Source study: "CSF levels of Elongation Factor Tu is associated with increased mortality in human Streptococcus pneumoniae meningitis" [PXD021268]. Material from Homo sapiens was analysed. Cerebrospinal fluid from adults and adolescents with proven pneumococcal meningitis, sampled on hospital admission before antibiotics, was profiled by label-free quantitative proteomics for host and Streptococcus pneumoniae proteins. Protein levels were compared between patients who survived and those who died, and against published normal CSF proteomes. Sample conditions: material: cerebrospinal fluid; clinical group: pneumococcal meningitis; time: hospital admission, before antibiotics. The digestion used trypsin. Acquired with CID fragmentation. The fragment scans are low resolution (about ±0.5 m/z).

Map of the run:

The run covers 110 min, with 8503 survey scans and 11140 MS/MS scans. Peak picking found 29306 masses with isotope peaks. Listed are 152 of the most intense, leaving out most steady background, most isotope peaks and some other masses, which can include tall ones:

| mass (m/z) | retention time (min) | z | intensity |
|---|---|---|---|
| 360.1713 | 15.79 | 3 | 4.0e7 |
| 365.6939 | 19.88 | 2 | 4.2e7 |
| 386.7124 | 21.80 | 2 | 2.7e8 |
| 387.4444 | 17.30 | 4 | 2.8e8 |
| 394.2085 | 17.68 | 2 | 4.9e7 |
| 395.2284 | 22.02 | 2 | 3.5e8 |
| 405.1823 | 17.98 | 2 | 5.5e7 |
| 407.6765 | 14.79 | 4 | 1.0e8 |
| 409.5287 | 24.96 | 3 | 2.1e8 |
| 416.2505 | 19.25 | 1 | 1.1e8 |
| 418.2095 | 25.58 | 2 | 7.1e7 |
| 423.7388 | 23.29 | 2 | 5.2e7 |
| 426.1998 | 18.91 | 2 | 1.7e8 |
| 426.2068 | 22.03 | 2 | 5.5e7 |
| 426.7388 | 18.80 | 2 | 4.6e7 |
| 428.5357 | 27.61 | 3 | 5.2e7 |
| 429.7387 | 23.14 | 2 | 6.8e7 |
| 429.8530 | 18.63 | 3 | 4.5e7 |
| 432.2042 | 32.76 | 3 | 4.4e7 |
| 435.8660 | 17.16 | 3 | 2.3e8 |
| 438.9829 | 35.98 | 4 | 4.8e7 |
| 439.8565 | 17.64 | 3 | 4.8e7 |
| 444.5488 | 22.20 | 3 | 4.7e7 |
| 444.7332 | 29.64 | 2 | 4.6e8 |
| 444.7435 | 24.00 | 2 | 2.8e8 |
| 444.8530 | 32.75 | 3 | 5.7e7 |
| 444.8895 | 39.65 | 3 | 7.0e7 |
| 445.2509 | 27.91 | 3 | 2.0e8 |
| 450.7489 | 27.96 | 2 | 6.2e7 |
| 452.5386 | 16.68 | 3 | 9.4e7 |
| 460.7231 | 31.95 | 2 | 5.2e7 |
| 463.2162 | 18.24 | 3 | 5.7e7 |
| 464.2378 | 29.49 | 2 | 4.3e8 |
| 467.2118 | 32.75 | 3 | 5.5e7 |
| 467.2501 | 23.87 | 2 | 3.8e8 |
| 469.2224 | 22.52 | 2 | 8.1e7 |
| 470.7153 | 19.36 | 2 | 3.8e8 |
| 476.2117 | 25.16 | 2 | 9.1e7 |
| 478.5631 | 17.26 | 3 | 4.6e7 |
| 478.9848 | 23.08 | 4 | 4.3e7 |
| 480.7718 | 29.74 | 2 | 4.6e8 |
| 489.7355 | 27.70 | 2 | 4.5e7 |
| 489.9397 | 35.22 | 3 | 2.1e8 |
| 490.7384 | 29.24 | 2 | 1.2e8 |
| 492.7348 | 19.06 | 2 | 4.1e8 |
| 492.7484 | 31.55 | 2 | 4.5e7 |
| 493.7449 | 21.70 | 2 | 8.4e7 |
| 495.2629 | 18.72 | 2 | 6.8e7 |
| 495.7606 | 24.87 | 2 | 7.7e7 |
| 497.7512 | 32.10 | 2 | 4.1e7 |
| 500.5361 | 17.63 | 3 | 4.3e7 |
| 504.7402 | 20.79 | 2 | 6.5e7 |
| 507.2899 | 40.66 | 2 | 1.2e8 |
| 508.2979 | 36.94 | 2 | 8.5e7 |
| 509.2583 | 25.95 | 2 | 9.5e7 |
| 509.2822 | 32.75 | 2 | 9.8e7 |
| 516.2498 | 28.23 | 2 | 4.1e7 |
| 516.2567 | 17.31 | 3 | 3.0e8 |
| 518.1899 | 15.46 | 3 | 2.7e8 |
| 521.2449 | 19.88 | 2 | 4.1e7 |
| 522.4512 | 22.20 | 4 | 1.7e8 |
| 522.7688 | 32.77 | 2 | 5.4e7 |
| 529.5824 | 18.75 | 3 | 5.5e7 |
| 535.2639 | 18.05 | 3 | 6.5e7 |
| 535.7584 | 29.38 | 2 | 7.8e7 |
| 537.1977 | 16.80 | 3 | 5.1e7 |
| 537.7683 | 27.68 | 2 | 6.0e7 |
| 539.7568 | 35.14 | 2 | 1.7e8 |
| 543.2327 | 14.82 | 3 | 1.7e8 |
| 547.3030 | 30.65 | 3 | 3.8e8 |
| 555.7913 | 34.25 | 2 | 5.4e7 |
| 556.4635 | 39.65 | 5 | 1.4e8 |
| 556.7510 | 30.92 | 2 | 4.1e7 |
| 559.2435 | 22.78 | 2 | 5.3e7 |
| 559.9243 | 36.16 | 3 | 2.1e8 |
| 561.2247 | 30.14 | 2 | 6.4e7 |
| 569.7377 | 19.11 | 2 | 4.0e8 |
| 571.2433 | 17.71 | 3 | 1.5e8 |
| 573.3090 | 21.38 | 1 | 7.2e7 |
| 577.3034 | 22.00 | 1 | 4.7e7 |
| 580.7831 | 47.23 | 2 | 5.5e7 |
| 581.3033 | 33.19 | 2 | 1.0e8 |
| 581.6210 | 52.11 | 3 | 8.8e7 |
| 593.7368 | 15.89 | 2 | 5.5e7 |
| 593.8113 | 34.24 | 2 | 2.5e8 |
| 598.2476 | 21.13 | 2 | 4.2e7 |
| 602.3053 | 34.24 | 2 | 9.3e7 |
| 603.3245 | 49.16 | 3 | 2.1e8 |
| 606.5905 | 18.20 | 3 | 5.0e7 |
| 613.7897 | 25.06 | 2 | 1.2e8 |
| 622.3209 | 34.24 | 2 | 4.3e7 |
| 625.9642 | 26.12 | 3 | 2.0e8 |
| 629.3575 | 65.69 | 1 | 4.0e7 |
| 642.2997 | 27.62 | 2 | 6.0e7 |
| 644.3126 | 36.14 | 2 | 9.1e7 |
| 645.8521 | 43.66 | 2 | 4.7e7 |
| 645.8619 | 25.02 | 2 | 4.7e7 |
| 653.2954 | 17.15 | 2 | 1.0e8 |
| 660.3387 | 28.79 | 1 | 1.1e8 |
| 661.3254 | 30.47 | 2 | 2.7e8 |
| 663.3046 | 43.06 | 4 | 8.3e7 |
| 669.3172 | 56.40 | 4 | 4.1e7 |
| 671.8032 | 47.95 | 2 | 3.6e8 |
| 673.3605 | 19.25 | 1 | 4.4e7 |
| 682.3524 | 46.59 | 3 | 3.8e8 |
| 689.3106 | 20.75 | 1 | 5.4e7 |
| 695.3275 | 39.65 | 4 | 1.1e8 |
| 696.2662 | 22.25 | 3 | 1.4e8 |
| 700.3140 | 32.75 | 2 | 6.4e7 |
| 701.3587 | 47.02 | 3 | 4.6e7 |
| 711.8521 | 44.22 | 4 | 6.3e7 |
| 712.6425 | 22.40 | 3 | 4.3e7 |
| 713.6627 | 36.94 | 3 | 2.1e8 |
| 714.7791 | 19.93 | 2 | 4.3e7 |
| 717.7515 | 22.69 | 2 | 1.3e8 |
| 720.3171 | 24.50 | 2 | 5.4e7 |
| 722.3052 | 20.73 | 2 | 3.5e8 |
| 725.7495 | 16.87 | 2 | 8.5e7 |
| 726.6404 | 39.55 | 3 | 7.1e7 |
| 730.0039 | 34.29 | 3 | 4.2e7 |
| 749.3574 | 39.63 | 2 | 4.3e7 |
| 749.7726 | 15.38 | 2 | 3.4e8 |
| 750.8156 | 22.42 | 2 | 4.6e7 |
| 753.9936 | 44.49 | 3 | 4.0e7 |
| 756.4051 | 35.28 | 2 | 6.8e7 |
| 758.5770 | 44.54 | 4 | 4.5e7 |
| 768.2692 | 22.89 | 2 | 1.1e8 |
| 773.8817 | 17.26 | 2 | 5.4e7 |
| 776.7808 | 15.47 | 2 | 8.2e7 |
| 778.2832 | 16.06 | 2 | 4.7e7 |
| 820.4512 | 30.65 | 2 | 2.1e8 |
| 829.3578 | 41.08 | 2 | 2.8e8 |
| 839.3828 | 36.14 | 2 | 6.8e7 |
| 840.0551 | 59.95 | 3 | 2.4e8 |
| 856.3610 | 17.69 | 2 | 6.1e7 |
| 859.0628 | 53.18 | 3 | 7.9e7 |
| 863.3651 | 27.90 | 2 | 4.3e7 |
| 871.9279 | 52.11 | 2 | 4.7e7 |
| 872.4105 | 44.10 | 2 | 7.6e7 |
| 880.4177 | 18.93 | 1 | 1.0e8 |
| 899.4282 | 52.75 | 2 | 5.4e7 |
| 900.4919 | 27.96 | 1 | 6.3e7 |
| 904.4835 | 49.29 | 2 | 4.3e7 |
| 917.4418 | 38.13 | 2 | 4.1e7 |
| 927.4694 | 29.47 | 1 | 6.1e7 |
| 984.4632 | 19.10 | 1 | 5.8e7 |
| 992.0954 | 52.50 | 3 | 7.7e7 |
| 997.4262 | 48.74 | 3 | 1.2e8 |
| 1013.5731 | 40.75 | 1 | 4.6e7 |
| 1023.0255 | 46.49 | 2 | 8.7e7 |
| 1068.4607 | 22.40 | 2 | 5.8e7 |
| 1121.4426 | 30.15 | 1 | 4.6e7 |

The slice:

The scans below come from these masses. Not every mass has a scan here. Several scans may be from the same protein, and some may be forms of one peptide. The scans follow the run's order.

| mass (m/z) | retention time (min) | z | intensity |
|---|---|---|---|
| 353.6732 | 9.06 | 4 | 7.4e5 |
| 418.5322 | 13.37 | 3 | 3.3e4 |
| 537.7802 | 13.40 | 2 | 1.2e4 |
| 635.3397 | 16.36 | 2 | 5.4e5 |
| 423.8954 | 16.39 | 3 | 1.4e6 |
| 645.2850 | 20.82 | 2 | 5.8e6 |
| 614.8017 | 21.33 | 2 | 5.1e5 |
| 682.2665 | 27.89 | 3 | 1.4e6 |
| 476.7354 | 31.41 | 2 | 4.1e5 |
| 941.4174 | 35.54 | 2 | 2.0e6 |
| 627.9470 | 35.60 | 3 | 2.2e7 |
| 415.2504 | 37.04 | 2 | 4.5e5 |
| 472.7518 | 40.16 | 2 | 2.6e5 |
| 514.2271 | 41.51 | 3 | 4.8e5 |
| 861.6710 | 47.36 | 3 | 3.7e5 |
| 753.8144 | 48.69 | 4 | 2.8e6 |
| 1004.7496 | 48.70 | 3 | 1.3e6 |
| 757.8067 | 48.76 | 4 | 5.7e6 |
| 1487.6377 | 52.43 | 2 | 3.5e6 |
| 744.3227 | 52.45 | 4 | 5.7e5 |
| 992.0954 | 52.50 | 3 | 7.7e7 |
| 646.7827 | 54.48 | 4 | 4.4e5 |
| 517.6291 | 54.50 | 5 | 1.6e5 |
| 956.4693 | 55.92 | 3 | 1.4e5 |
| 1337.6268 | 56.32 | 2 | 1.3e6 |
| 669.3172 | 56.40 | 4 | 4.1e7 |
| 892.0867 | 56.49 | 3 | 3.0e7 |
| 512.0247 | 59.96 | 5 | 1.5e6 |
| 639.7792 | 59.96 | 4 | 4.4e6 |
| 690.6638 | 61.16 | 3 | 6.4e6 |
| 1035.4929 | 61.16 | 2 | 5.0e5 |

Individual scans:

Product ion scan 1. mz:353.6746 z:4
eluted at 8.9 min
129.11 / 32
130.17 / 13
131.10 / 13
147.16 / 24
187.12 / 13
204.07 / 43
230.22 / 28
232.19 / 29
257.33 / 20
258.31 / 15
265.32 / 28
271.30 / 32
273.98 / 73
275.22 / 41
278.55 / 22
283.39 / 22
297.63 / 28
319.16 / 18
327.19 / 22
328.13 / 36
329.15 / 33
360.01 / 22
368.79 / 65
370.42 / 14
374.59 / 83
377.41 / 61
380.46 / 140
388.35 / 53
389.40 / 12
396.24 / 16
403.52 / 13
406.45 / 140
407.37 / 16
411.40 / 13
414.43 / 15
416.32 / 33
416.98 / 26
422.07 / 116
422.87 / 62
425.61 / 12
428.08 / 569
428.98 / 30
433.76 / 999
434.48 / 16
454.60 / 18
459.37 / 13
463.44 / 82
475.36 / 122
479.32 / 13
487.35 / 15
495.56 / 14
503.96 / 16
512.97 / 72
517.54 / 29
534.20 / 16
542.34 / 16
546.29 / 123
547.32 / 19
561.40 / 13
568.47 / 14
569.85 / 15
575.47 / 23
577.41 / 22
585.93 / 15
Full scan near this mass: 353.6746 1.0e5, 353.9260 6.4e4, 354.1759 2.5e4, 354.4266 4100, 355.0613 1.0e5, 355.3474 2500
Candidate peptides:
  EEISSM[Oxidation]VLTKMK [60%]
  EEISSMVLTKM[Oxidation]K [10%]
  EIPFSYLVGDSGK [5%]
Source protein: Heat shock 70 kDa protein 1A (HSPA1A, P0DMV8) (or a close relative), if the peptide is right
Peak identities, assuming the first: 129.11: y1-18, 147.16: y1, 406.45: y3, 407.37: y3 isotope, 428.08: y11^3, 433.76: y7^2, 546.29: b5, 547.32: b5 isotope, 577.41: y10^2

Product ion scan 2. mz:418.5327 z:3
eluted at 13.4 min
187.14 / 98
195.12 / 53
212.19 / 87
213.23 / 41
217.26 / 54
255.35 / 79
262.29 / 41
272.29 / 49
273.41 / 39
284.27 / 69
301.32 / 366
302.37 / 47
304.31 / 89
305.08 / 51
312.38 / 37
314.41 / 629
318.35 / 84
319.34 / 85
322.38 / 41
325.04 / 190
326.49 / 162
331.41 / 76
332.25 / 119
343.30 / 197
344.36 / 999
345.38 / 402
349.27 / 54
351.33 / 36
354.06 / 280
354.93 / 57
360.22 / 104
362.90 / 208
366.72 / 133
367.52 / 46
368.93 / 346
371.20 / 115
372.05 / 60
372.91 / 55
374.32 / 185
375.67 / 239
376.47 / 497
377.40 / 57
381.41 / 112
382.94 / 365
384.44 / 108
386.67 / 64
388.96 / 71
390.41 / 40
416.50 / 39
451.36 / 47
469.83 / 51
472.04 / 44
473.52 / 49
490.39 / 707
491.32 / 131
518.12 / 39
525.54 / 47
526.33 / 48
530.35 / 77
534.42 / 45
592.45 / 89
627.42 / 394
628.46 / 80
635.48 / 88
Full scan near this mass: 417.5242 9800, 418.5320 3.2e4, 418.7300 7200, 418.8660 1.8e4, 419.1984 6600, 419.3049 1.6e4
Candidate peptides:
  SGRDPNHFRPA [98%]
Source protein: Serum amyloid A-2 protein (SAA2, P0DJI9)
Peak identities: 187.14: y2, 284.27: b3-17, 301.32: b3, 314.41: y5^2 or b6^2, 343.30: y3, 371.20: y6^2, 382.94: b7^2, 490.39: y4, 491.32: y4 isotope, 627.42: y5 or b6

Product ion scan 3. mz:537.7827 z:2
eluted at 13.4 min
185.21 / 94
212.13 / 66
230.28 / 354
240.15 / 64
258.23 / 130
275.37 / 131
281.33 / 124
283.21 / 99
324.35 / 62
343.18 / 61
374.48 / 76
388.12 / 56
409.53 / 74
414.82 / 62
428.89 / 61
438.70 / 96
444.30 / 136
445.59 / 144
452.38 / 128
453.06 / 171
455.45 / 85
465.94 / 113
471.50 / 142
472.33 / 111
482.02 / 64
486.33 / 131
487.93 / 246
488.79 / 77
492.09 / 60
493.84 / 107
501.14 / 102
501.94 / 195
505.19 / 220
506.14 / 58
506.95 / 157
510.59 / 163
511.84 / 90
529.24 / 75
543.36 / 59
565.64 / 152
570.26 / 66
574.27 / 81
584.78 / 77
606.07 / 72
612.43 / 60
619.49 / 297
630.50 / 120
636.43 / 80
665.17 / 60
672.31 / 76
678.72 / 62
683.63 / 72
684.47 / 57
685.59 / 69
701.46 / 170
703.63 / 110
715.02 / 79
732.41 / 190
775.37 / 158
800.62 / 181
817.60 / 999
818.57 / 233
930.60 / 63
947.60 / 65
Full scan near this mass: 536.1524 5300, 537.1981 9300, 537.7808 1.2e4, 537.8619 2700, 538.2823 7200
Candidate peptides:
  [Carbamidomethyl]-SLNEEAVKK [85%]
Source protein: Alpha-2-macroglobulin (A2M, P01023)
Peak identities: 230.28: a2, 240.15: b2-18, 258.23: b2, 275.37: y2, 374.48: y3, 409.53: y7^2, 445.59: y4, 465.94: y8^2, 574.27: y5, 612.43: b5-18, 630.50: b5, 685.59: y6-18, 701.46: b6, 703.63: y6, 800.62: b7 or y7-17, 817.60: y7, 818.57: y7 isotope, 930.60: y8

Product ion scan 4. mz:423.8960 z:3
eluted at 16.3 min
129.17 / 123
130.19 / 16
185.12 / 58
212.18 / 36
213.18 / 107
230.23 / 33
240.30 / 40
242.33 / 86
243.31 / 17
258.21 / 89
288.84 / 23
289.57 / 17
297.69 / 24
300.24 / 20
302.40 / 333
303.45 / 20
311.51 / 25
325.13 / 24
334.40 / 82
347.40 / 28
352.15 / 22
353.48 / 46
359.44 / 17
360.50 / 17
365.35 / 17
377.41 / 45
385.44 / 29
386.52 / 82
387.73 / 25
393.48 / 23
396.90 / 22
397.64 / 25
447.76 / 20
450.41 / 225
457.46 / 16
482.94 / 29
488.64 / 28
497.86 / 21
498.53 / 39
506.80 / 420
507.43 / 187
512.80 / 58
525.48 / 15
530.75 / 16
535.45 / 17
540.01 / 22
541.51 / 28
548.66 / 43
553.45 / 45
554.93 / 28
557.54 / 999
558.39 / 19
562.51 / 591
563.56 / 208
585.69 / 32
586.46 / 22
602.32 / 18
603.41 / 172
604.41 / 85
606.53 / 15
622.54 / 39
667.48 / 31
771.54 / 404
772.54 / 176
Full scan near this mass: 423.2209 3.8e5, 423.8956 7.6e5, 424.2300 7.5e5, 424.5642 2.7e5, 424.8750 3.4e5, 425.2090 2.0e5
Candidate peptides:
  [Carbamidomethyl]-VTIKPAPETEK [85%]
Source protein: Complement C3 (C3, P01024)
Peak identities: 129.17: a1 or y1-18, 230.23: a2, 240.30: b2-18, 258.21: b2, 302.40: y5^2, 334.40: b6^2, 386.52: y7^2, 450.41: y8^2, 506.80: y9^2, 557.54: y10^2, 562.51: b10^2, 603.41: y5, 604.41: y5 isotope, 667.48: b6, 771.54: y7, 772.54: y7 isotope

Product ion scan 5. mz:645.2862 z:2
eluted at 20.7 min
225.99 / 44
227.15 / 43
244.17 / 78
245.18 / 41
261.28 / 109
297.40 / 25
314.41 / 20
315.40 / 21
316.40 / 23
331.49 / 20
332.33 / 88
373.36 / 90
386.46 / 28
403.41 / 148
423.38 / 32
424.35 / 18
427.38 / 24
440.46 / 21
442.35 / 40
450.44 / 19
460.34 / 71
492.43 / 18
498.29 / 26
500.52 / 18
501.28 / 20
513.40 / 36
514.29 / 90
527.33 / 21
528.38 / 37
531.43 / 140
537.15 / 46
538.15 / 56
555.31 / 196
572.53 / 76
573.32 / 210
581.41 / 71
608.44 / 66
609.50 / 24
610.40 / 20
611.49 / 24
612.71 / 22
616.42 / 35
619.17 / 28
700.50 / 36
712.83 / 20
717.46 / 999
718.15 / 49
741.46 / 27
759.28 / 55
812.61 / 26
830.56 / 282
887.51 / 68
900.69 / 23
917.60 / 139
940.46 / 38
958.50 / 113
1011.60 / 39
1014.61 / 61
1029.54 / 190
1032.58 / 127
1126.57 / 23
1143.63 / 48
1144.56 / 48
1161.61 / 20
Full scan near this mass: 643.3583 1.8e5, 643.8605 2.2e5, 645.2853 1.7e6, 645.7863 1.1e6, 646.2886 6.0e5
Candidate peptides:
  GAEDSLADQAANK [99%]
Source protein: Serum amyloid A-2 protein (SAA2, P0DJI9)
Peak identities: 244.17: y2-17, 261.28: y2, 332.33: y3, 373.36: b4, 403.41: y4, 442.35: b5-18, 460.34: b5, 513.40: y5-18, 514.29: y5-17, 531.43: y5, 555.31: b6-18, 573.32: b6, 581.41: y11^2, 616.42: a7, 700.50: y7-17, 717.46: y7, 741.46: b8-18, 812.61: y8-18, 830.56: y8, 887.51: b9, 917.60: y9, 940.46: b10-18, 958.50: b10, 1011.60: b11-18, 1014.61: y10-18, 1029.54: b11, 1032.58: y10, 1126.57: b12-17, 1144.56: y11-17, 1161.61: y11

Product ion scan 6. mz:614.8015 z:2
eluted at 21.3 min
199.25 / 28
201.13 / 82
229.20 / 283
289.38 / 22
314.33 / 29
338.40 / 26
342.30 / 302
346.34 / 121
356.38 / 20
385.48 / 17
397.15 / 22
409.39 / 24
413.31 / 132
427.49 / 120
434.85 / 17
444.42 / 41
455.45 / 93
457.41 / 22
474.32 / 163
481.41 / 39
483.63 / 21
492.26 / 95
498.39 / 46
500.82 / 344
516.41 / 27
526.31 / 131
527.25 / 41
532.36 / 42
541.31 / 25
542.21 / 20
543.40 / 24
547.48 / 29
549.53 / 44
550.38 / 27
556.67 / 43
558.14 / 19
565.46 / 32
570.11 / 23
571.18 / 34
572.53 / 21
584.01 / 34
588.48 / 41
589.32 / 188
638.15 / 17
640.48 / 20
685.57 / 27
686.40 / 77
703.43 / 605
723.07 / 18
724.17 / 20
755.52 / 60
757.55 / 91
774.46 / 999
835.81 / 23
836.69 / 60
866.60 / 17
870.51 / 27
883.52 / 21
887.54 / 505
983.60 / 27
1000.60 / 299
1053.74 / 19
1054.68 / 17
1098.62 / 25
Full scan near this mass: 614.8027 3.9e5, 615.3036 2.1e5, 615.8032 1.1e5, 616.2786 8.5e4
Candidate peptides:
  VEIIANDQGNR [50%]
  VEILANDQGNR [50%]
The sequence fits with Ile and with Leu.
Source protein: Heat shock 70 kDa protein 1A (HSPA1A, P0DMV8) (or a close relative)
Peak identities, assuming the first: 201.13: a2, 229.20: b2, 289.38: y2, 314.33: a3, 342.30: b3, 346.34: y3, 427.49: a4, 444.42: y8^2, 455.45: b4, 474.32: y4, 498.39: a5, 500.82: y9^2, 526.31: b5, 527.25: b5 isotope, 565.46: y10^2, 589.32: y5, 640.48: b6, 686.40: y6-17, 703.43: y6, 755.52: b7, 774.46: y7, 870.51: y8-17, 883.52: b8, 887.54: y8, 983.60: y9-17, 1000.60: y9

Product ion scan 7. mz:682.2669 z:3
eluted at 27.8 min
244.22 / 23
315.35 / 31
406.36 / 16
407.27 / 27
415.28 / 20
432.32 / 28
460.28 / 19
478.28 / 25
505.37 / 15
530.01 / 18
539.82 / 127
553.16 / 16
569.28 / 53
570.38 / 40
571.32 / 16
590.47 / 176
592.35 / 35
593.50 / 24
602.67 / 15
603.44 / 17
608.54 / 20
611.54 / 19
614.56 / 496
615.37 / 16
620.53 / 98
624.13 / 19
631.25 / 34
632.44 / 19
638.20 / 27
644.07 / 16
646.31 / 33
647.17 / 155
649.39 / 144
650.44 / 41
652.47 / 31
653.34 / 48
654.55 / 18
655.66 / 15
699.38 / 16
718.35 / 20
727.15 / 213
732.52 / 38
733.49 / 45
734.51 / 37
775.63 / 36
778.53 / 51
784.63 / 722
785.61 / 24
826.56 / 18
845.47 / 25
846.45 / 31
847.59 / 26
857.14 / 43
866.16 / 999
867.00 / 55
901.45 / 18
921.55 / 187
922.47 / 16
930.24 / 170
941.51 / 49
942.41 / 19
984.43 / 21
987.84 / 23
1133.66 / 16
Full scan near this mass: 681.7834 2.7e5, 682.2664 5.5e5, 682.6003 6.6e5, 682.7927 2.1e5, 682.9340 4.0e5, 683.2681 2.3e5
Candidate peptides:
  ADQYDC[Carbamidomethyl]ITHYEGSTC[Carbamidomethyl]PK [99%]
Source protein: Haptoglobin-related protein (HPR, P00739)
Peak identities: 244.22: y2, 315.35: b3, 478.28: b4, 539.82: y9^2, 590.47: y10^2, 592.35: y5, 614.56: y15-18^3, 620.53: y15^3, 647.17: y11^2, 649.39: y6, 650.44: y6 isotope, 727.15: y12^2, 778.53: y7, 784.63: y13^2, 866.16: y14^2, 930.24: y15^2, 941.51: y8, 942.41: y8 isotope

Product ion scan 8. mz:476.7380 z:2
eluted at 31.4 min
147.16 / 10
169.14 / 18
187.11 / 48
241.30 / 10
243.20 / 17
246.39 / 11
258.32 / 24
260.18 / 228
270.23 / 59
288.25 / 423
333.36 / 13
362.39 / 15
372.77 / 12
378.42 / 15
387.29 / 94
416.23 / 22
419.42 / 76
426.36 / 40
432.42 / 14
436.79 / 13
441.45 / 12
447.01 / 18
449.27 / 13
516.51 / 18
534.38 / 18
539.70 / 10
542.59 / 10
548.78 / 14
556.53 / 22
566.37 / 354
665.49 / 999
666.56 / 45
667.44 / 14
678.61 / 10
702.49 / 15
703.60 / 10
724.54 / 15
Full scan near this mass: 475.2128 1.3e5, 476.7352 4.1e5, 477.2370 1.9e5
Candidate peptides:
  QLYEMIR [35%]
  EGADYKLR via the M+1 peak [20%]
More than one peptide fits the precursor and some of the fragments.
Source protein: Plastin-1 (PLS1, Q14651), if the peptide is right
Peak identities, assuming the first: 270.23: y2-18, 288.25: y2, 387.29: b3-18, 419.42: y3, 665.49: b5, 666.56: b5 isotope

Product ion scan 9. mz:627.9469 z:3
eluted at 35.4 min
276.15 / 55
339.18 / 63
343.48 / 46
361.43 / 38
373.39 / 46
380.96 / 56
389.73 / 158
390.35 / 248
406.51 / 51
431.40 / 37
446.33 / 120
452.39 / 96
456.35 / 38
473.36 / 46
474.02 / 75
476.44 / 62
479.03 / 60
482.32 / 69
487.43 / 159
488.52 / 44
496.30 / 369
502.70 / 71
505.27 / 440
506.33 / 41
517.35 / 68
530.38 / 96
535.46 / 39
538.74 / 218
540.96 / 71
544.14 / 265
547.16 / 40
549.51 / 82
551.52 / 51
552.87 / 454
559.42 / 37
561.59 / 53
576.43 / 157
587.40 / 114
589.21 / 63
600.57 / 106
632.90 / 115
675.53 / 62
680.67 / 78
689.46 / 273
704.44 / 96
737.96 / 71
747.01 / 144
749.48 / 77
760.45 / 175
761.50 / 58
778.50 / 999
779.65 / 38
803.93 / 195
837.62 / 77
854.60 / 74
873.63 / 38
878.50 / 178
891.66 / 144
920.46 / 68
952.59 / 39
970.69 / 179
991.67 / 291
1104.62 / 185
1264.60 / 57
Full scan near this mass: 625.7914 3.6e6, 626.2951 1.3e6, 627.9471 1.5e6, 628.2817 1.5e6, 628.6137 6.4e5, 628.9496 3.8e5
Candidate peptides:
  ADRDQYELLC[Carbamidomethyl]LDNTR [99%]
Source protein: Serotransferrin (TF, P02787)
Peak identities: 276.15: y2, 343.48: b3, 373.39: y3-17, 389.73: y6^2, 390.35: y3, 446.33: y7^2, 487.43: y4-18 or b8-18^2, 496.30: b8^2, 505.27: y4, 506.33: y4 isotope, 544.14: b9-18^2, 552.87: b9^2, 600.57: y5-18, 632.90: b10^2, 689.46: b11^2, 747.01: b12^2, 749.48: b6, 760.45: y6-18, 761.50: y6-18 isotope, 778.50: y6, 779.65: y6 isotope, 803.93: b13^2, 854.60: b14^2, 878.50: b7, 891.66: y7, 991.67: b8, 1104.62: b9, 1264.60: b10

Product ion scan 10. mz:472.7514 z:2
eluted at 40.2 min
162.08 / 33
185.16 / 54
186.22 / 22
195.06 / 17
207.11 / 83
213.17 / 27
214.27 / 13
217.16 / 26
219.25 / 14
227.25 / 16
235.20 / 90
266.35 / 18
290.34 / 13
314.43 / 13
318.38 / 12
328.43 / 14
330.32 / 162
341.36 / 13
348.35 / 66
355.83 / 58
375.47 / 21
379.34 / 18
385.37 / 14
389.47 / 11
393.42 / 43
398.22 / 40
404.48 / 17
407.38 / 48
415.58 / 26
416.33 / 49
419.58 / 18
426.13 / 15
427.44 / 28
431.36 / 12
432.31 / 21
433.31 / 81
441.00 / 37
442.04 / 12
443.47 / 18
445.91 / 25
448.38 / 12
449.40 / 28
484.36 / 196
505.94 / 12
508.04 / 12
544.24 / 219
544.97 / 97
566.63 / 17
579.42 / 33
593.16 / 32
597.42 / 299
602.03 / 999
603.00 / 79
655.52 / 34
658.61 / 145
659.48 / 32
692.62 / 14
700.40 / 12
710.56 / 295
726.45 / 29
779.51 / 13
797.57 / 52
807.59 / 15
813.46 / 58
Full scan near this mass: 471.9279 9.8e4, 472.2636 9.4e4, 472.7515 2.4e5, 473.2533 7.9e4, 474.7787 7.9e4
Candidate peptides:
  FSLLGHASI [99%]
Source protein: C4b-binding protein alpha chain (C4BPA, P04003)
Peak identities: 207.11: a2, 217.16: b2-18, 235.20: b2, 330.32: b3-18, 348.35: b3, 355.83: y7^2, 427.44: y4, 433.31: a4, 484.36: y5, 579.42: y6-18, 597.42: y6, 655.52: b6, 710.56: y7, 726.45: b7, 797.57: y8, 813.46: b8

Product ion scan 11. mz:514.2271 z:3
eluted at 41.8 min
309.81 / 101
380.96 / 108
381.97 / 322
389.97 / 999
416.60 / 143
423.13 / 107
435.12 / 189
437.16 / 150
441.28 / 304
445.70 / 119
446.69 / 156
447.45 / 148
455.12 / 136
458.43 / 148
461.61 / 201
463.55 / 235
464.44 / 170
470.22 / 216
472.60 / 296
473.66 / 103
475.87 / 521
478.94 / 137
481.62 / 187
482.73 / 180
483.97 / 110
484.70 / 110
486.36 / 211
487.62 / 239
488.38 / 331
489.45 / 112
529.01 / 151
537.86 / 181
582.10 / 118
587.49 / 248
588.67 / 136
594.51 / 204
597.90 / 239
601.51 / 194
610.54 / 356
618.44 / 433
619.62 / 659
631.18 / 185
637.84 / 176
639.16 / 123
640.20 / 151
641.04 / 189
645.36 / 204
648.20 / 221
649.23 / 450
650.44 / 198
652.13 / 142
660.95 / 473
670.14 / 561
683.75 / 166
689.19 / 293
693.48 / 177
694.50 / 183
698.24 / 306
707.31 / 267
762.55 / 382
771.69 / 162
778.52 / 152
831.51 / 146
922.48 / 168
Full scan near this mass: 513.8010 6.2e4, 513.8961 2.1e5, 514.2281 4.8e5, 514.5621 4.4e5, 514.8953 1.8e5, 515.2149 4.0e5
Candidate peptides: no reliable match

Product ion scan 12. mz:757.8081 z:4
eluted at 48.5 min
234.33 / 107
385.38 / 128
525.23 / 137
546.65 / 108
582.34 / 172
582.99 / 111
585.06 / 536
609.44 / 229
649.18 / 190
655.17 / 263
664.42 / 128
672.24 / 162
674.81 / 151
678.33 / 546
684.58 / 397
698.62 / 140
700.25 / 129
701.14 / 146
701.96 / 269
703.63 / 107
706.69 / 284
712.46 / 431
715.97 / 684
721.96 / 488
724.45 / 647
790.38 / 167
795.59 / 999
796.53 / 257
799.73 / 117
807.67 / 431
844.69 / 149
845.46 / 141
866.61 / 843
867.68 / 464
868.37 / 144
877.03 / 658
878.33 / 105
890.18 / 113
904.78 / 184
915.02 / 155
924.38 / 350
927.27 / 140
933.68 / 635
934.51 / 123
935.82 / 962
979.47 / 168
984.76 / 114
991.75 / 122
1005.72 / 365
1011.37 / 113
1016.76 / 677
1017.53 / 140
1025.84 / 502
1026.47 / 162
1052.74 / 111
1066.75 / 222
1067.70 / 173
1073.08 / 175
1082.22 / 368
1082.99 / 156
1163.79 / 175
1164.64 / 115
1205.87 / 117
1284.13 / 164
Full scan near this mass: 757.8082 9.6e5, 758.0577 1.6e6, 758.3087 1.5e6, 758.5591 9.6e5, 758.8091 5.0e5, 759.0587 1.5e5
Candidate peptides: unidentified

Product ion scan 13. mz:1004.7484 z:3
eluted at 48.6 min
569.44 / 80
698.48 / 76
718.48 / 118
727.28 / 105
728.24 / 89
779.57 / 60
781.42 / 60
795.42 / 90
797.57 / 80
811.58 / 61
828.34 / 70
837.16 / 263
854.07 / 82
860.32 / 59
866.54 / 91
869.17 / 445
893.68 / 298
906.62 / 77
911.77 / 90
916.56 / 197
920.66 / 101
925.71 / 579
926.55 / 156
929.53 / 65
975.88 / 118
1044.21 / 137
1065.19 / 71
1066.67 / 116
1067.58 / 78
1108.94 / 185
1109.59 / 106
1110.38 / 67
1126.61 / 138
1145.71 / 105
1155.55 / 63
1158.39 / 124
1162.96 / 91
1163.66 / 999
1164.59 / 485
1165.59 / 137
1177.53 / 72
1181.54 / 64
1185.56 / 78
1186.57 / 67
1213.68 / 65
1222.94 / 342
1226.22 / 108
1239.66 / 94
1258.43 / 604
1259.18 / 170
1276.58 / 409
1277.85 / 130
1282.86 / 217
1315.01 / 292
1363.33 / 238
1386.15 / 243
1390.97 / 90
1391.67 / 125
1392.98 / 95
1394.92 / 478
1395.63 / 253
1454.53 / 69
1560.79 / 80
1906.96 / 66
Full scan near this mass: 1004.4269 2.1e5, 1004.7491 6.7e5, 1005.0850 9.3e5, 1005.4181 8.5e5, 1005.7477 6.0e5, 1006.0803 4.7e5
Candidate peptides:
  SHC[Carbamidomethyl]IAEVENDEMPADLPSLAADFVESK with a potassium ion in place of a proton (+37.956 Da) (unlocalised) [90%]
Source protein: Albumin (ALB, P02768)
Peak identities: 569.44: b5 or b10-18^2, 698.48: b6, 727.28: b12^2, 795.42: y7, 797.57: b7, 811.58: b14^2, 837.16: y16-18^2, 866.54: y8, 869.17: b15^2, 916.56: b16-18^2, 920.66: y17-18^2, 925.71: b16^2, 929.53: y17^2, 975.88: y26^3, 1044.21: y19^2, 1065.19: b19-18^2, 1066.67: y10, 1067.58: y10 isotope, 1108.94: y20^2, 1109.59: b20^2, 1155.55: b10, 1158.39: y21^2, 1163.66: y11, 1164.59: y11 isotope, 1213.68: y22-18^2, 1222.94: y22^2, 1258.43: y23^2, 1276.58: y12, 1315.01: y24^2, 1391.67: y13, 1394.92: y25^2

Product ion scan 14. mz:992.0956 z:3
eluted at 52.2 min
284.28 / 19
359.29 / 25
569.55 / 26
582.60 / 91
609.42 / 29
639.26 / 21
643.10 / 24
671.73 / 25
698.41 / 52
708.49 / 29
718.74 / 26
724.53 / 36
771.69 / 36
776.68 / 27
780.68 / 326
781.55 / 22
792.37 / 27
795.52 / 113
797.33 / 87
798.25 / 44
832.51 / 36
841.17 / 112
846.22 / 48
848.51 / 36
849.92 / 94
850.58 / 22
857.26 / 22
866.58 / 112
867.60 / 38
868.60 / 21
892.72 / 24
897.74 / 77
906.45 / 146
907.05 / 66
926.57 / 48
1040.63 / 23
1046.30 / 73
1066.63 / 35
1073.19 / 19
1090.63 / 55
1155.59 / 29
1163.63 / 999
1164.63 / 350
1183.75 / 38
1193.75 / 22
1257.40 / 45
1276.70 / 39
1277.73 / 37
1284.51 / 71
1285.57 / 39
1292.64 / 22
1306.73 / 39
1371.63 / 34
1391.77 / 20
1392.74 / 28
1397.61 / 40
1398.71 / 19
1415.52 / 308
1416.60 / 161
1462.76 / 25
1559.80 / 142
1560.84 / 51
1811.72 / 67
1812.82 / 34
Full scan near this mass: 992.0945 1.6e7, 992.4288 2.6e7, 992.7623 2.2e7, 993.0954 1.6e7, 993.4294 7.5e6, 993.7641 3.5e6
Against scan 13, this peptide measures about 37.96 Da lighter. Recurring here: that scan's b7, b10, y7, y8, y10, y11, y12 and y13. Shifted by that mass, divided by the ion's charge: that scan's b12^2 to 708.49, b14^2 to 792.37, b15^2 to 849.92, b16^2 to 906.45, b20^2 to 1090.63.
Candidate peptides:
  SHC[Carbamidomethyl]IAEVENDEMPADLPSLAADFVESK [99%]
Source protein: Albumin (ALB, P02768)
Peak identities: 582.60: y11^2, 609.42: y5, 698.41: b6, 708.49: b12^2, 724.53: y6, 780.68: y15^2, 792.37: b14^2, 795.52: y7, 797.33: b7, 798.25: b7 isotope, 841.17: b15-18^2, 846.22: y16^2, 848.51: y8-18, 849.92: b15^2, 866.58: y8, 867.60: y8 isotope, 906.45: b16^2, 926.57: b8, 1040.63: b9, 1066.63: y10, 1090.63: b20^2, 1155.59: b10, 1163.63: y11, 1164.63: y11 isotope, 1183.75: b22^2, 1257.40: b23^2, 1276.70: y12, 1277.73: y12 isotope, 1284.51: b11, 1285.57: b11 isotope, 1306.73: b24^2, 1391.77: y13, 1397.61: b12-18, 1398.71: b12-18 isotope, 1415.52: b12, 1416.60: b12 isotope, 1462.76: y14, 1559.80: y15, 1560.84: y15 isotope, 1811.72: b16, 1812.82: b16 isotope

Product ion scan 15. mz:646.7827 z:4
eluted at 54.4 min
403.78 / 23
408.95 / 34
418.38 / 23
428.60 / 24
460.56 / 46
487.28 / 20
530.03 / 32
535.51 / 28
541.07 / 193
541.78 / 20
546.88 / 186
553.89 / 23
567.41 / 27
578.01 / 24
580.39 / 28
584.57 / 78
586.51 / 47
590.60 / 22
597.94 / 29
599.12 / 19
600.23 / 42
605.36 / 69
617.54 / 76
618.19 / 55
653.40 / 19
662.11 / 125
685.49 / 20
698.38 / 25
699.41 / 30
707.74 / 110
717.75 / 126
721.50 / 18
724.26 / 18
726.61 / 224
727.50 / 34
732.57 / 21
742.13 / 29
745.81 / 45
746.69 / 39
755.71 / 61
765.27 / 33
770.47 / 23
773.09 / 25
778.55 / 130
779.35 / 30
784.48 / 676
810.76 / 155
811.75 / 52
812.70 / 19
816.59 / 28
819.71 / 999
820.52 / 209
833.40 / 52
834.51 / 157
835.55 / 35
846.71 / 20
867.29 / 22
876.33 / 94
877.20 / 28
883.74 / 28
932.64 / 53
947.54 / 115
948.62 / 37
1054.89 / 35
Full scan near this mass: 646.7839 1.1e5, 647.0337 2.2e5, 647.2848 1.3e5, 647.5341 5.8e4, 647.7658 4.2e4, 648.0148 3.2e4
Candidate peptides:
  SM[Oxidation]GGKEDLIWELLNQAQEHFGK and a calcium ion in place of two protons (+37.947 Da), position not fixed by the fragments [90%]
Source protein: Serotransferrin (TF, P02787)
Peak identities: 541.07: y13-18^3 or y13-17^3, 546.88: y13^3, 617.54: y5, 707.74: b12^2, 717.75: y12-18^2, 721.50: b7, 726.61: y12^2, 784.48: y20^3, 810.76: y13-18^2, 819.71: y13^2, 834.51: b8, 835.55: b8 isotope, 876.33: y14^2 or b15-18^2, 932.64: y15^2, 947.54: b9, 948.62: b9 isotope

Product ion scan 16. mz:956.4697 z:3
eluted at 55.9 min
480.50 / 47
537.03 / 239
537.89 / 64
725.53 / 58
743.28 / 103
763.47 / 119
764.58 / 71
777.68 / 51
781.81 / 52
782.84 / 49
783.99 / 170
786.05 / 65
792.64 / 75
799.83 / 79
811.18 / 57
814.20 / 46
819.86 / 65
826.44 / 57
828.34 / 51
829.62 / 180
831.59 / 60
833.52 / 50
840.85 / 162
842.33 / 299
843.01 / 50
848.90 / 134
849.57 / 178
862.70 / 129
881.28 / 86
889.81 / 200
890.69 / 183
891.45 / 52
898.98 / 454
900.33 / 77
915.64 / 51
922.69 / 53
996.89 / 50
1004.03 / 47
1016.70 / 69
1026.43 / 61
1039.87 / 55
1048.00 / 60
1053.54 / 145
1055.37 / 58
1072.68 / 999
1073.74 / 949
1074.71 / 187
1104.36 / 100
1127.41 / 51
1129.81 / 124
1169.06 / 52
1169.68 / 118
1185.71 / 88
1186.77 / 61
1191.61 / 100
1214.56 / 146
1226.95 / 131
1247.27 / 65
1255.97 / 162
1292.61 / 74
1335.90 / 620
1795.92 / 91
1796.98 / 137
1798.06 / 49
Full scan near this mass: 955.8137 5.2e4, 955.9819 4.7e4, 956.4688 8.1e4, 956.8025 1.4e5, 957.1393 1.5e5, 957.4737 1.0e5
Candidate peptides:
  VVSMDENFHPLNE[Carbamidomethyl]LIPLVYIQDPK [15%]
  VVSMDENFH[Carbamidomethyl]PLNELIPLVYIQDPK [15%]
  [Carbamidomethyl]-VVSMDENFHPLNELIPLVYIQDPK [5%]
Same sequence; the site is what is uncertain.
Source protein: Alpha-2-macroglobulin (A2M, P01023), if the peptide is right
Peak identities, assuming the first: 537.03: y9^2, 743.28: y12^2, 763.47: y6, 764.58: y6 isotope, 842.33: b14^2, 862.70: y7, 1053.54: b18^2, 1072.68: y9, 1104.36: y18^2, 1185.71: y10, 1186.77: y10 isotope, 1191.61: b20^2, 1795.92: b15

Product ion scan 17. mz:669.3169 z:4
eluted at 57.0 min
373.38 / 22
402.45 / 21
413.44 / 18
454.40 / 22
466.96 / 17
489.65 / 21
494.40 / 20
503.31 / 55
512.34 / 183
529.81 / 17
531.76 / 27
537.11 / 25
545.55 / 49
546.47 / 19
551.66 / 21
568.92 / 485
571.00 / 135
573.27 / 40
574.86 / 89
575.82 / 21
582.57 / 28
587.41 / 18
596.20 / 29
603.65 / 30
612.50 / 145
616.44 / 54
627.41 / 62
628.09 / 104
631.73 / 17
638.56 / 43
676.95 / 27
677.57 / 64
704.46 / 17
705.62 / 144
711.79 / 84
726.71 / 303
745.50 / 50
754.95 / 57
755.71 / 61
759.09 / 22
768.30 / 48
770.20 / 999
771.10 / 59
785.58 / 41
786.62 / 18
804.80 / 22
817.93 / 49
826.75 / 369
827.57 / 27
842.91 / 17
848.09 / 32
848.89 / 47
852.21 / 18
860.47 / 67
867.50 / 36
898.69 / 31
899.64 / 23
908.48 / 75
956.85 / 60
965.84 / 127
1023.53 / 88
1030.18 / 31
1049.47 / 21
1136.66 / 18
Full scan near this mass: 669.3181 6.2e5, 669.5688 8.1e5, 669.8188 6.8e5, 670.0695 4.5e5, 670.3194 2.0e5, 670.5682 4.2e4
Candidate peptides:
  RMPC[Carbamidomethyl]AEDYLSVVLNQLC[Carbamidomethyl]VLHEK [99%]
Source protein: Albumin (ALB, P02768)
Peak identities: 512.34: b8^2, 568.92: b9^2, 571.00: y9^2, 612.50: b10^2, 616.44: b5, 676.95: y11^2, 711.79: b12^2, 726.71: y12^2, 745.50: b6, 770.20: y13^2, 785.58: y6, 786.62: y6 isotope, 826.75: y14^2, 860.47: b7, 898.69: y7, 899.64: y7 isotope, 965.84: y16^2, 1023.53: b8, 1030.18: y17^2, 1136.66: b9

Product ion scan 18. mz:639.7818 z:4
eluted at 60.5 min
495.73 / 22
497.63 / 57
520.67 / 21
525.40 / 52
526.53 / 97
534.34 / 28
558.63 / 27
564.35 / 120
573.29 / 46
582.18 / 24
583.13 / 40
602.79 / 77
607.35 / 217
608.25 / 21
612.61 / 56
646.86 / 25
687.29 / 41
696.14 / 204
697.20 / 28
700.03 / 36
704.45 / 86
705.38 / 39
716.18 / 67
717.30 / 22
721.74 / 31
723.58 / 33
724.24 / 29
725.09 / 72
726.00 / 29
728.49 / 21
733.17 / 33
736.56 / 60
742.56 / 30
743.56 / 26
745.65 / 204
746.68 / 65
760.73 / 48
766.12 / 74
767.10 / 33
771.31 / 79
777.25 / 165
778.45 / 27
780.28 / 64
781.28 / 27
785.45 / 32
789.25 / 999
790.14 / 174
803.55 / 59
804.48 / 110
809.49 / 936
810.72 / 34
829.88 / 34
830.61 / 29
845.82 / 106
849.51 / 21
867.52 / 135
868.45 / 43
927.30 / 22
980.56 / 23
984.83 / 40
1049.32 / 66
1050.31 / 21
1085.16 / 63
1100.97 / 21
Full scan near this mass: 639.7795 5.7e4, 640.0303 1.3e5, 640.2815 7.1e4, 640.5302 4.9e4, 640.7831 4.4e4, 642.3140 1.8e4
Candidate peptides:
  MPC[Carbamidomethyl]AEDYLSVVLNQLC[Carbamidomethyl]VLHEK, carrying a potassium ion in place of a proton (+37.956 Da) at an undetermined site [90%]
Source protein: Albumin (ALB, P02768)
Peak identities: 526.53: y13^3, 564.35: y4, 696.14: y11^2, 704.45: b6, 705.38: b6 isotope, 745.65: y12^2, 789.25: y13^2, 809.49: y20^3, 845.82: y14^2, 867.52: b7 or b15^2, 980.56: b8

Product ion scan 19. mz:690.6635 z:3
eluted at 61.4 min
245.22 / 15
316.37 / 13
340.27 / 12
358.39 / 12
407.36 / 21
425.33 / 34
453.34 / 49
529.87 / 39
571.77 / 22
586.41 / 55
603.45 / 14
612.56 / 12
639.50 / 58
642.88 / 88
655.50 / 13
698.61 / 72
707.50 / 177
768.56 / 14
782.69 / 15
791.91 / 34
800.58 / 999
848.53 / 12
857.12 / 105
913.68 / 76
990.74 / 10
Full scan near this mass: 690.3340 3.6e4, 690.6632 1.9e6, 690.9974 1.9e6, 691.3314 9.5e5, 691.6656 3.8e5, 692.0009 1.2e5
Candidate peptides:
  EDLIWELLNQAQEHFGK [90%]
Source protein: Serotransferrin (TF, P02787)
Peak identities: 453.34: b4-18, 529.87: y9^2, 571.77: y14^3, 586.41: y10^2, 639.50: b5-18, 642.88: y11^2, 707.50: y12^2, 800.58: y13^2, 857.12: y14^2, 913.68: y15^2

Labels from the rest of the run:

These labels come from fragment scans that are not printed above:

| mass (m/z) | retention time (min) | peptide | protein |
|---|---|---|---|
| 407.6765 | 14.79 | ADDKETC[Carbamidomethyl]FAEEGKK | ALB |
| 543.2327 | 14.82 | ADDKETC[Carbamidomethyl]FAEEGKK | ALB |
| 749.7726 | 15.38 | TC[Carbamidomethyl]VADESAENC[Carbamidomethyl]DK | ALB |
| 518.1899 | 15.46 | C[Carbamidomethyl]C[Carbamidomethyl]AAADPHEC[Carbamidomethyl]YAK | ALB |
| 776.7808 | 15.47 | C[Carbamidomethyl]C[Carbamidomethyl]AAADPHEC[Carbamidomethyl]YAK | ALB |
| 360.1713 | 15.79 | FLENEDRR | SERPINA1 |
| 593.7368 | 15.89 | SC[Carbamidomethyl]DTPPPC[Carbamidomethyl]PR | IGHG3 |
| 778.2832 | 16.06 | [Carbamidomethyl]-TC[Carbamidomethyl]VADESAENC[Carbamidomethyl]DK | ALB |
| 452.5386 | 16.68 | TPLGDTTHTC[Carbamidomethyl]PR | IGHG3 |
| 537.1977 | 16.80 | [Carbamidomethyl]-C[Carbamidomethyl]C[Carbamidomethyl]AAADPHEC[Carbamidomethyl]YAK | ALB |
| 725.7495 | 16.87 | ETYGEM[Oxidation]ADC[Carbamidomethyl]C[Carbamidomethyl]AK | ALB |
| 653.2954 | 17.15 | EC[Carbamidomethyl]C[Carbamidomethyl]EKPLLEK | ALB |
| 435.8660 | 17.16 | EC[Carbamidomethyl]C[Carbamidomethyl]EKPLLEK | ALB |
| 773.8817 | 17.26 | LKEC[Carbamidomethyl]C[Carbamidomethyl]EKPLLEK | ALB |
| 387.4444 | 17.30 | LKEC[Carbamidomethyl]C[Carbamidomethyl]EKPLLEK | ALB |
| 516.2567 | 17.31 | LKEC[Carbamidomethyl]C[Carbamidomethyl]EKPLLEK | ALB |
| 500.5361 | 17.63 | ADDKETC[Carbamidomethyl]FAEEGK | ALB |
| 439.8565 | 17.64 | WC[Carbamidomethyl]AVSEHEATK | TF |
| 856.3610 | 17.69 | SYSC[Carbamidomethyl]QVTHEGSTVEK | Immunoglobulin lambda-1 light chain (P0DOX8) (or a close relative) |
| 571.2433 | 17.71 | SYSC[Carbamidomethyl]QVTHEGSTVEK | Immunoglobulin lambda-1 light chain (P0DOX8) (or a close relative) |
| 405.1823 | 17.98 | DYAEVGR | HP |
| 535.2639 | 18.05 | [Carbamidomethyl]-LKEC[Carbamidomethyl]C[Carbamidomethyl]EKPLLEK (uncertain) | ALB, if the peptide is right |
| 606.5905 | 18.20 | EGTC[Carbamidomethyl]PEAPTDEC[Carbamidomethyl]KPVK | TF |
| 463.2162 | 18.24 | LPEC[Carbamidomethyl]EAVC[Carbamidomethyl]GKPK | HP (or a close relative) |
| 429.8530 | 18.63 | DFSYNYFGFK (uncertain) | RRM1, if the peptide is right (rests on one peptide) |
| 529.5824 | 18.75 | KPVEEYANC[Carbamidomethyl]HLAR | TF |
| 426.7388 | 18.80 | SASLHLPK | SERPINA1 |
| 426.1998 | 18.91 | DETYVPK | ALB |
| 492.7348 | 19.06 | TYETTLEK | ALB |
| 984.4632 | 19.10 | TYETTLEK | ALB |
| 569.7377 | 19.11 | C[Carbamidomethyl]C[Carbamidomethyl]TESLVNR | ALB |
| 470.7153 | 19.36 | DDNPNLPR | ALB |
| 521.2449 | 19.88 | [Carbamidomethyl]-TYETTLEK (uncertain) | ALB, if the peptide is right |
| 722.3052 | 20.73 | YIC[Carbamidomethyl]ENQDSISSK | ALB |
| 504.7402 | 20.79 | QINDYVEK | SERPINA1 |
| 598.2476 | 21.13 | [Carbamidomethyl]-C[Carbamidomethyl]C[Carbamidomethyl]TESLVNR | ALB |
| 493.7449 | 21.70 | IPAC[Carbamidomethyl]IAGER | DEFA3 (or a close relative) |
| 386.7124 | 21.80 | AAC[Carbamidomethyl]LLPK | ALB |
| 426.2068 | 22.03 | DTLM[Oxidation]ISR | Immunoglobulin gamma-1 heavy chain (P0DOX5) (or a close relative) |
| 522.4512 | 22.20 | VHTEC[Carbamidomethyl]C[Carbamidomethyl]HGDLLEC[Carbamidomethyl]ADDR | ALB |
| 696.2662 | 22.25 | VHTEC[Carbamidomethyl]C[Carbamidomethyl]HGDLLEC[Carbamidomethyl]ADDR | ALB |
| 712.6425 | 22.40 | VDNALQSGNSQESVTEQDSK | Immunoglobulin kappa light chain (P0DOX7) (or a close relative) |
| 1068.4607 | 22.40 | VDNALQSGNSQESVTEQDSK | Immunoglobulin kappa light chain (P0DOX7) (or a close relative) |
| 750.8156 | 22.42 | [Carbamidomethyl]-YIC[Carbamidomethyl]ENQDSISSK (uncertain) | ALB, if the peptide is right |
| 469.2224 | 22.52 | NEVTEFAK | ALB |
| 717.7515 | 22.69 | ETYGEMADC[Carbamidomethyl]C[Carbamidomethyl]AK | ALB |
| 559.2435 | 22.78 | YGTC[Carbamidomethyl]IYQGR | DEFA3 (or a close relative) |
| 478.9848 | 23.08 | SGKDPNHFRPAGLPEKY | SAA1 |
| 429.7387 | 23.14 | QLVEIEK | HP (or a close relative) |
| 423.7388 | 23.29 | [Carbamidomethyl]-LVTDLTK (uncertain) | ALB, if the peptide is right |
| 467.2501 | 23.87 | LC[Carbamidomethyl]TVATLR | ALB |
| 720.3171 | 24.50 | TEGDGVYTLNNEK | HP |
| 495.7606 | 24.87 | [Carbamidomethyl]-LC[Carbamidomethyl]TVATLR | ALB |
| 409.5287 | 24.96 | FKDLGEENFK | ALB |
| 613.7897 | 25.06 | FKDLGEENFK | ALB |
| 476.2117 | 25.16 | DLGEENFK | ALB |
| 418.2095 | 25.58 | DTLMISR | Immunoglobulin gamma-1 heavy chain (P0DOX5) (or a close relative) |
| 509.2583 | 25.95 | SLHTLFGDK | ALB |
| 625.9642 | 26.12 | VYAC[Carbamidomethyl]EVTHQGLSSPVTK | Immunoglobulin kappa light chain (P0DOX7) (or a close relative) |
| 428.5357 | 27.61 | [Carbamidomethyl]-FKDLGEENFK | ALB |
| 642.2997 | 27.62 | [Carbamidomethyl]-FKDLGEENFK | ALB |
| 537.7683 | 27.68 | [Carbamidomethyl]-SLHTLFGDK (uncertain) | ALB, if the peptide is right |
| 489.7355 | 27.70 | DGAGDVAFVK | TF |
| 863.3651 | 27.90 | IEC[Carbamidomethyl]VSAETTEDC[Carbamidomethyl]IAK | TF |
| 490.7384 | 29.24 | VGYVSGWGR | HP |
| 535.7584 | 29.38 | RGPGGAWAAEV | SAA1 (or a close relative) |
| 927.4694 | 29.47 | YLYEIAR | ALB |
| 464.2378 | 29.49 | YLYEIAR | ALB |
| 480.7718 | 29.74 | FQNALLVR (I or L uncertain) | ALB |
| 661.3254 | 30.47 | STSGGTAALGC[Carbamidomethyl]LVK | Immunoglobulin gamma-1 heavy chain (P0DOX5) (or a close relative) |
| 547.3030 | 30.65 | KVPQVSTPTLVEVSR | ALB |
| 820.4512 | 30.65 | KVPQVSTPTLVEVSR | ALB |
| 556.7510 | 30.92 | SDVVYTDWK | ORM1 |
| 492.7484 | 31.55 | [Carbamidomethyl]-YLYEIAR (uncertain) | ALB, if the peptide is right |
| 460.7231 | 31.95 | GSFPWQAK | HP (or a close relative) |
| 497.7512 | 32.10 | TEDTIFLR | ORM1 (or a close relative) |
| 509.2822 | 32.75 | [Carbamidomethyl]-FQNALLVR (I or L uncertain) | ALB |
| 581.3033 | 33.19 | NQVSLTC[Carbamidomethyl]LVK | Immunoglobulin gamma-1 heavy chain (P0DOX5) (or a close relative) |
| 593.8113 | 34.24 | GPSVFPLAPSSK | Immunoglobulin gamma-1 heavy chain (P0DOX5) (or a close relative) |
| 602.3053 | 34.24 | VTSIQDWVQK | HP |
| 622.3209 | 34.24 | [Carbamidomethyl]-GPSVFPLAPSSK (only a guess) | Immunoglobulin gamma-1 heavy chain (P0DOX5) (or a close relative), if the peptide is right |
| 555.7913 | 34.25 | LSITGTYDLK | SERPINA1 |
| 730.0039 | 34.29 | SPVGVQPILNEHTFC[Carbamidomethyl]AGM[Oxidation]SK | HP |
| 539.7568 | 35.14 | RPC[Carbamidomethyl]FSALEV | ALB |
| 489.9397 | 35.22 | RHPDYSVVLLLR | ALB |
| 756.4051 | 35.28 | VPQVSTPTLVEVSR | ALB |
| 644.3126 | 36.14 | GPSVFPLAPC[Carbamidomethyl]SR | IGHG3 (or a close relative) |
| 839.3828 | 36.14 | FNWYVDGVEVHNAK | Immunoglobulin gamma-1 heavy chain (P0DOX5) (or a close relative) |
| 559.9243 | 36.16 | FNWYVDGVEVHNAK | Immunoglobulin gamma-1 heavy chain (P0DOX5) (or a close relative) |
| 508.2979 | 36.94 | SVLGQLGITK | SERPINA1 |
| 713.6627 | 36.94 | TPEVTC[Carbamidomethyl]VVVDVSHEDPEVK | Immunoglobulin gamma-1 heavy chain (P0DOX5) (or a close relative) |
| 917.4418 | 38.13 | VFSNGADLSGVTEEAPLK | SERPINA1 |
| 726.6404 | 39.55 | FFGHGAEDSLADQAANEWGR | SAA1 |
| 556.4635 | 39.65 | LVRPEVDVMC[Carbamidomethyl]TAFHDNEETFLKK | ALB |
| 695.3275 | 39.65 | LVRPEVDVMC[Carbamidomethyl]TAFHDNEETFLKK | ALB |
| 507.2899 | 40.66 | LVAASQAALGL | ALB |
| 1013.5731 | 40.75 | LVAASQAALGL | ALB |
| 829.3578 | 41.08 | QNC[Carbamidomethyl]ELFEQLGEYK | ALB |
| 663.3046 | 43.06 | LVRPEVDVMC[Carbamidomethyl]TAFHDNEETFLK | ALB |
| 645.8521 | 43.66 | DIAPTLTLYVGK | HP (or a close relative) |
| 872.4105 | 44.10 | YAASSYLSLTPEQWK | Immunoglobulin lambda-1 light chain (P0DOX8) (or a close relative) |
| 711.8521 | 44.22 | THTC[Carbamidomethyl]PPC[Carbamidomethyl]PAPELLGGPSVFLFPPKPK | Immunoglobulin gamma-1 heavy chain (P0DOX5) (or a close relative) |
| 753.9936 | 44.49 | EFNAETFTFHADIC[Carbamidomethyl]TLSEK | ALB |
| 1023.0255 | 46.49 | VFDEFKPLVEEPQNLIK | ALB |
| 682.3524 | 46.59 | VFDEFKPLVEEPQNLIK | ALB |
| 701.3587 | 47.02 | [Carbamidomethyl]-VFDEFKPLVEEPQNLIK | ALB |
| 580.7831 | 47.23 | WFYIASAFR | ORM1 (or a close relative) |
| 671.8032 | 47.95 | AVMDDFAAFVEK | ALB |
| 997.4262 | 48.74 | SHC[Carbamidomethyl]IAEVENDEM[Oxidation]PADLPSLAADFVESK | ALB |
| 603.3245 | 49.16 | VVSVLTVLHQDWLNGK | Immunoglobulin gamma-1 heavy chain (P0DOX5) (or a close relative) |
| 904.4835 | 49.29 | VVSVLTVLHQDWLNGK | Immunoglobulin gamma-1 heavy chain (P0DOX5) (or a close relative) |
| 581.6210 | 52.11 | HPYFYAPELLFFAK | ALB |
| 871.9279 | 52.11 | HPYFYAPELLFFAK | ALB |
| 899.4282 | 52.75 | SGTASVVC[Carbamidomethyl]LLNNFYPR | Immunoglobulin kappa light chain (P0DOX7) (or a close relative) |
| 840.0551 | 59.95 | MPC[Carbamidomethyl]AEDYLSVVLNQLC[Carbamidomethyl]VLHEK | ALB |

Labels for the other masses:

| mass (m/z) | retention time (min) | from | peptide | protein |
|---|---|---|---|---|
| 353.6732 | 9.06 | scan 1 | EEISSM[Oxidation]VLTKMK (uncertain) | HSPA1A (or a close relative), if the peptide is right |
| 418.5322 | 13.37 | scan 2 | SGRDPNHFRPA | SAA2 |
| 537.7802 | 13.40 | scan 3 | [Carbamidomethyl]-SLNEEAVKK | A2M |
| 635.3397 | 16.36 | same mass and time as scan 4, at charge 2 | [Carbamidomethyl]-VTIKPAPETEK | C3 |
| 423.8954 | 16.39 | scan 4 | [Carbamidomethyl]-VTIKPAPETEK | C3 |
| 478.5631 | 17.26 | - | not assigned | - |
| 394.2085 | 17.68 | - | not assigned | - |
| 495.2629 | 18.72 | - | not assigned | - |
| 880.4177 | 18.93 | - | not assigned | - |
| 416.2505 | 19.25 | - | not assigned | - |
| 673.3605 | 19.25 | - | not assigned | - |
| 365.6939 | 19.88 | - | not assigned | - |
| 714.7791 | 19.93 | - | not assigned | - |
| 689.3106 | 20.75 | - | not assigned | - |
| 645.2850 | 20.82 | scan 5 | GAEDSLADQAANK | SAA2 |
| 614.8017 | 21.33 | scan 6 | VEIIANDQGNR (I or L uncertain) | HSPA1A (or a close relative) |
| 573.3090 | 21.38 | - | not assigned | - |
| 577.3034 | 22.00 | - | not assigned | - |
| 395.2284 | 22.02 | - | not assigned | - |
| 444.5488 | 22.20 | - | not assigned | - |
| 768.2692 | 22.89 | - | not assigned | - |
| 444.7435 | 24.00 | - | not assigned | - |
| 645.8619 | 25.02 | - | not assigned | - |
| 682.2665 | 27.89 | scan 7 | ADQYDC[Carbamidomethyl]ITHYEGSTC[Carbamidomethyl]PK | HPR |
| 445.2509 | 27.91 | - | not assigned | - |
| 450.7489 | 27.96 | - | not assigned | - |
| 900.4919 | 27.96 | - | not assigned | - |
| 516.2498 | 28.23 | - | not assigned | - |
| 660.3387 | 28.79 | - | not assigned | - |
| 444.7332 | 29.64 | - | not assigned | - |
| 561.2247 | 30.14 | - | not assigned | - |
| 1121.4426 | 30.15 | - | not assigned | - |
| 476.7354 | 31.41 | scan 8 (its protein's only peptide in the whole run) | QLYEMIR (only a guess) | PLS1, if the peptide is right (rests on one peptide) |
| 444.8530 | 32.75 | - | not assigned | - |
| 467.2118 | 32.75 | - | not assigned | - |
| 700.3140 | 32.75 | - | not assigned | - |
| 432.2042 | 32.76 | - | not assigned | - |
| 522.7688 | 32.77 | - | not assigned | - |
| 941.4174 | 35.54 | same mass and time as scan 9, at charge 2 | ADRDQYELLC[Carbamidomethyl]LDNTR | TF |
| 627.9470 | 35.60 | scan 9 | ADRDQYELLC[Carbamidomethyl]LDNTR | TF |
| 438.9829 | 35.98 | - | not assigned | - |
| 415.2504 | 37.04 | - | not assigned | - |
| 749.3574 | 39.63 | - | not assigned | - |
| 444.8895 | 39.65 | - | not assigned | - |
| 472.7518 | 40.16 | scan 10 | FSLLGHASI | C4BPA |
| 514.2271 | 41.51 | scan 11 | not assigned | - |
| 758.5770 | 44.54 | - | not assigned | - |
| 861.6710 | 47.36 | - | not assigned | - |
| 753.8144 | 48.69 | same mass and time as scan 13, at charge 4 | SHC[Carbamidomethyl]IAEVENDEMPADLPSLAADFVESK plus a potassium ion in place of a proton (+37.956 Da), site not determined | ALB |
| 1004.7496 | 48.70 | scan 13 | SHC[Carbamidomethyl]IAEVENDEMPADLPSLAADFVESK and a potassium ion in place of a proton (+37.956 Da), position not fixed by the fragments | ALB |
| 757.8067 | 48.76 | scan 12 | not assigned | - |
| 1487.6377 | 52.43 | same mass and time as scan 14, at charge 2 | SHC[Carbamidomethyl]IAEVENDEMPADLPSLAADFVESK | ALB |
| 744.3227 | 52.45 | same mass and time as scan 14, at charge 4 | SHC[Carbamidomethyl]IAEVENDEMPADLPSLAADFVESK | ALB |
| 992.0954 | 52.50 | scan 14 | SHC[Carbamidomethyl]IAEVENDEMPADLPSLAADFVESK | ALB |
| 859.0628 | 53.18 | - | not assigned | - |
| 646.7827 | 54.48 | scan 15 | SM[Oxidation]GGKEDLIWELLNQAQEHFGK and a calcium ion in place of two protons (+37.947 Da), position not fixed by the fragments | TF |
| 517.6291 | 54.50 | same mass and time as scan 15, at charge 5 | SM[Oxidation]GGKEDLIWELLNQAQEHFGK with a calcium ion in place of two protons (+37.947 Da) (unlocalised) | TF |
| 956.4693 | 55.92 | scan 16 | VVSMDENFHPLNE[Carbamidomethyl]LIPLVYIQDPK (only a guess) | A2M, if the peptide is right |
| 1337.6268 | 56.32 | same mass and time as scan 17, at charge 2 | RMPC[Carbamidomethyl]AEDYLSVVLNQLC[Carbamidomethyl]VLHEK | ALB |
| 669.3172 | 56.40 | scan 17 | RMPC[Carbamidomethyl]AEDYLSVVLNQLC[Carbamidomethyl]VLHEK | ALB |
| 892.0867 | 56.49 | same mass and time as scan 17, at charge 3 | RMPC[Carbamidomethyl]AEDYLSVVLNQLC[Carbamidomethyl]VLHEK | ALB |
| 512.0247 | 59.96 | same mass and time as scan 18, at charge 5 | MPC[Carbamidomethyl]AEDYLSVVLNQLC[Carbamidomethyl]VLHEK plus a potassium ion in place of a proton (+37.956 Da), site not determined | ALB |
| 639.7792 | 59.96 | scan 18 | MPC[Carbamidomethyl]AEDYLSVVLNQLC[Carbamidomethyl]VLHEK plus a potassium ion in place of a proton (+37.956 Da), site not determined | ALB |
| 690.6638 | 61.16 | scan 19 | EDLIWELLNQAQEHFGK | TF |
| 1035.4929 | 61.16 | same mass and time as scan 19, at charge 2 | EDLIWELLNQAQEHFGK | TF |
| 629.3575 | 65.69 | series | probably an ethoxylated polymer, in a series with steps of C2H4O | - |

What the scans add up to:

- Scans 2 and 5: 2 peptides of Serum amyloid A-2 protein (SAA2, P0DJI9). These scans cover residues 90-102 and 106-116 of its 122 residues.
- Scans 9, 15 and 19: 3 peptides of Serotransferrin (TF, P02787). These scans cover residues 237-251 and 274-295 of its 698 residues.
- Scans 13, 14, 17 and 18: 3 peptides of Albumin (ALB, P02768). These scans cover residues 311-337 and 469-490 of its 609 residues.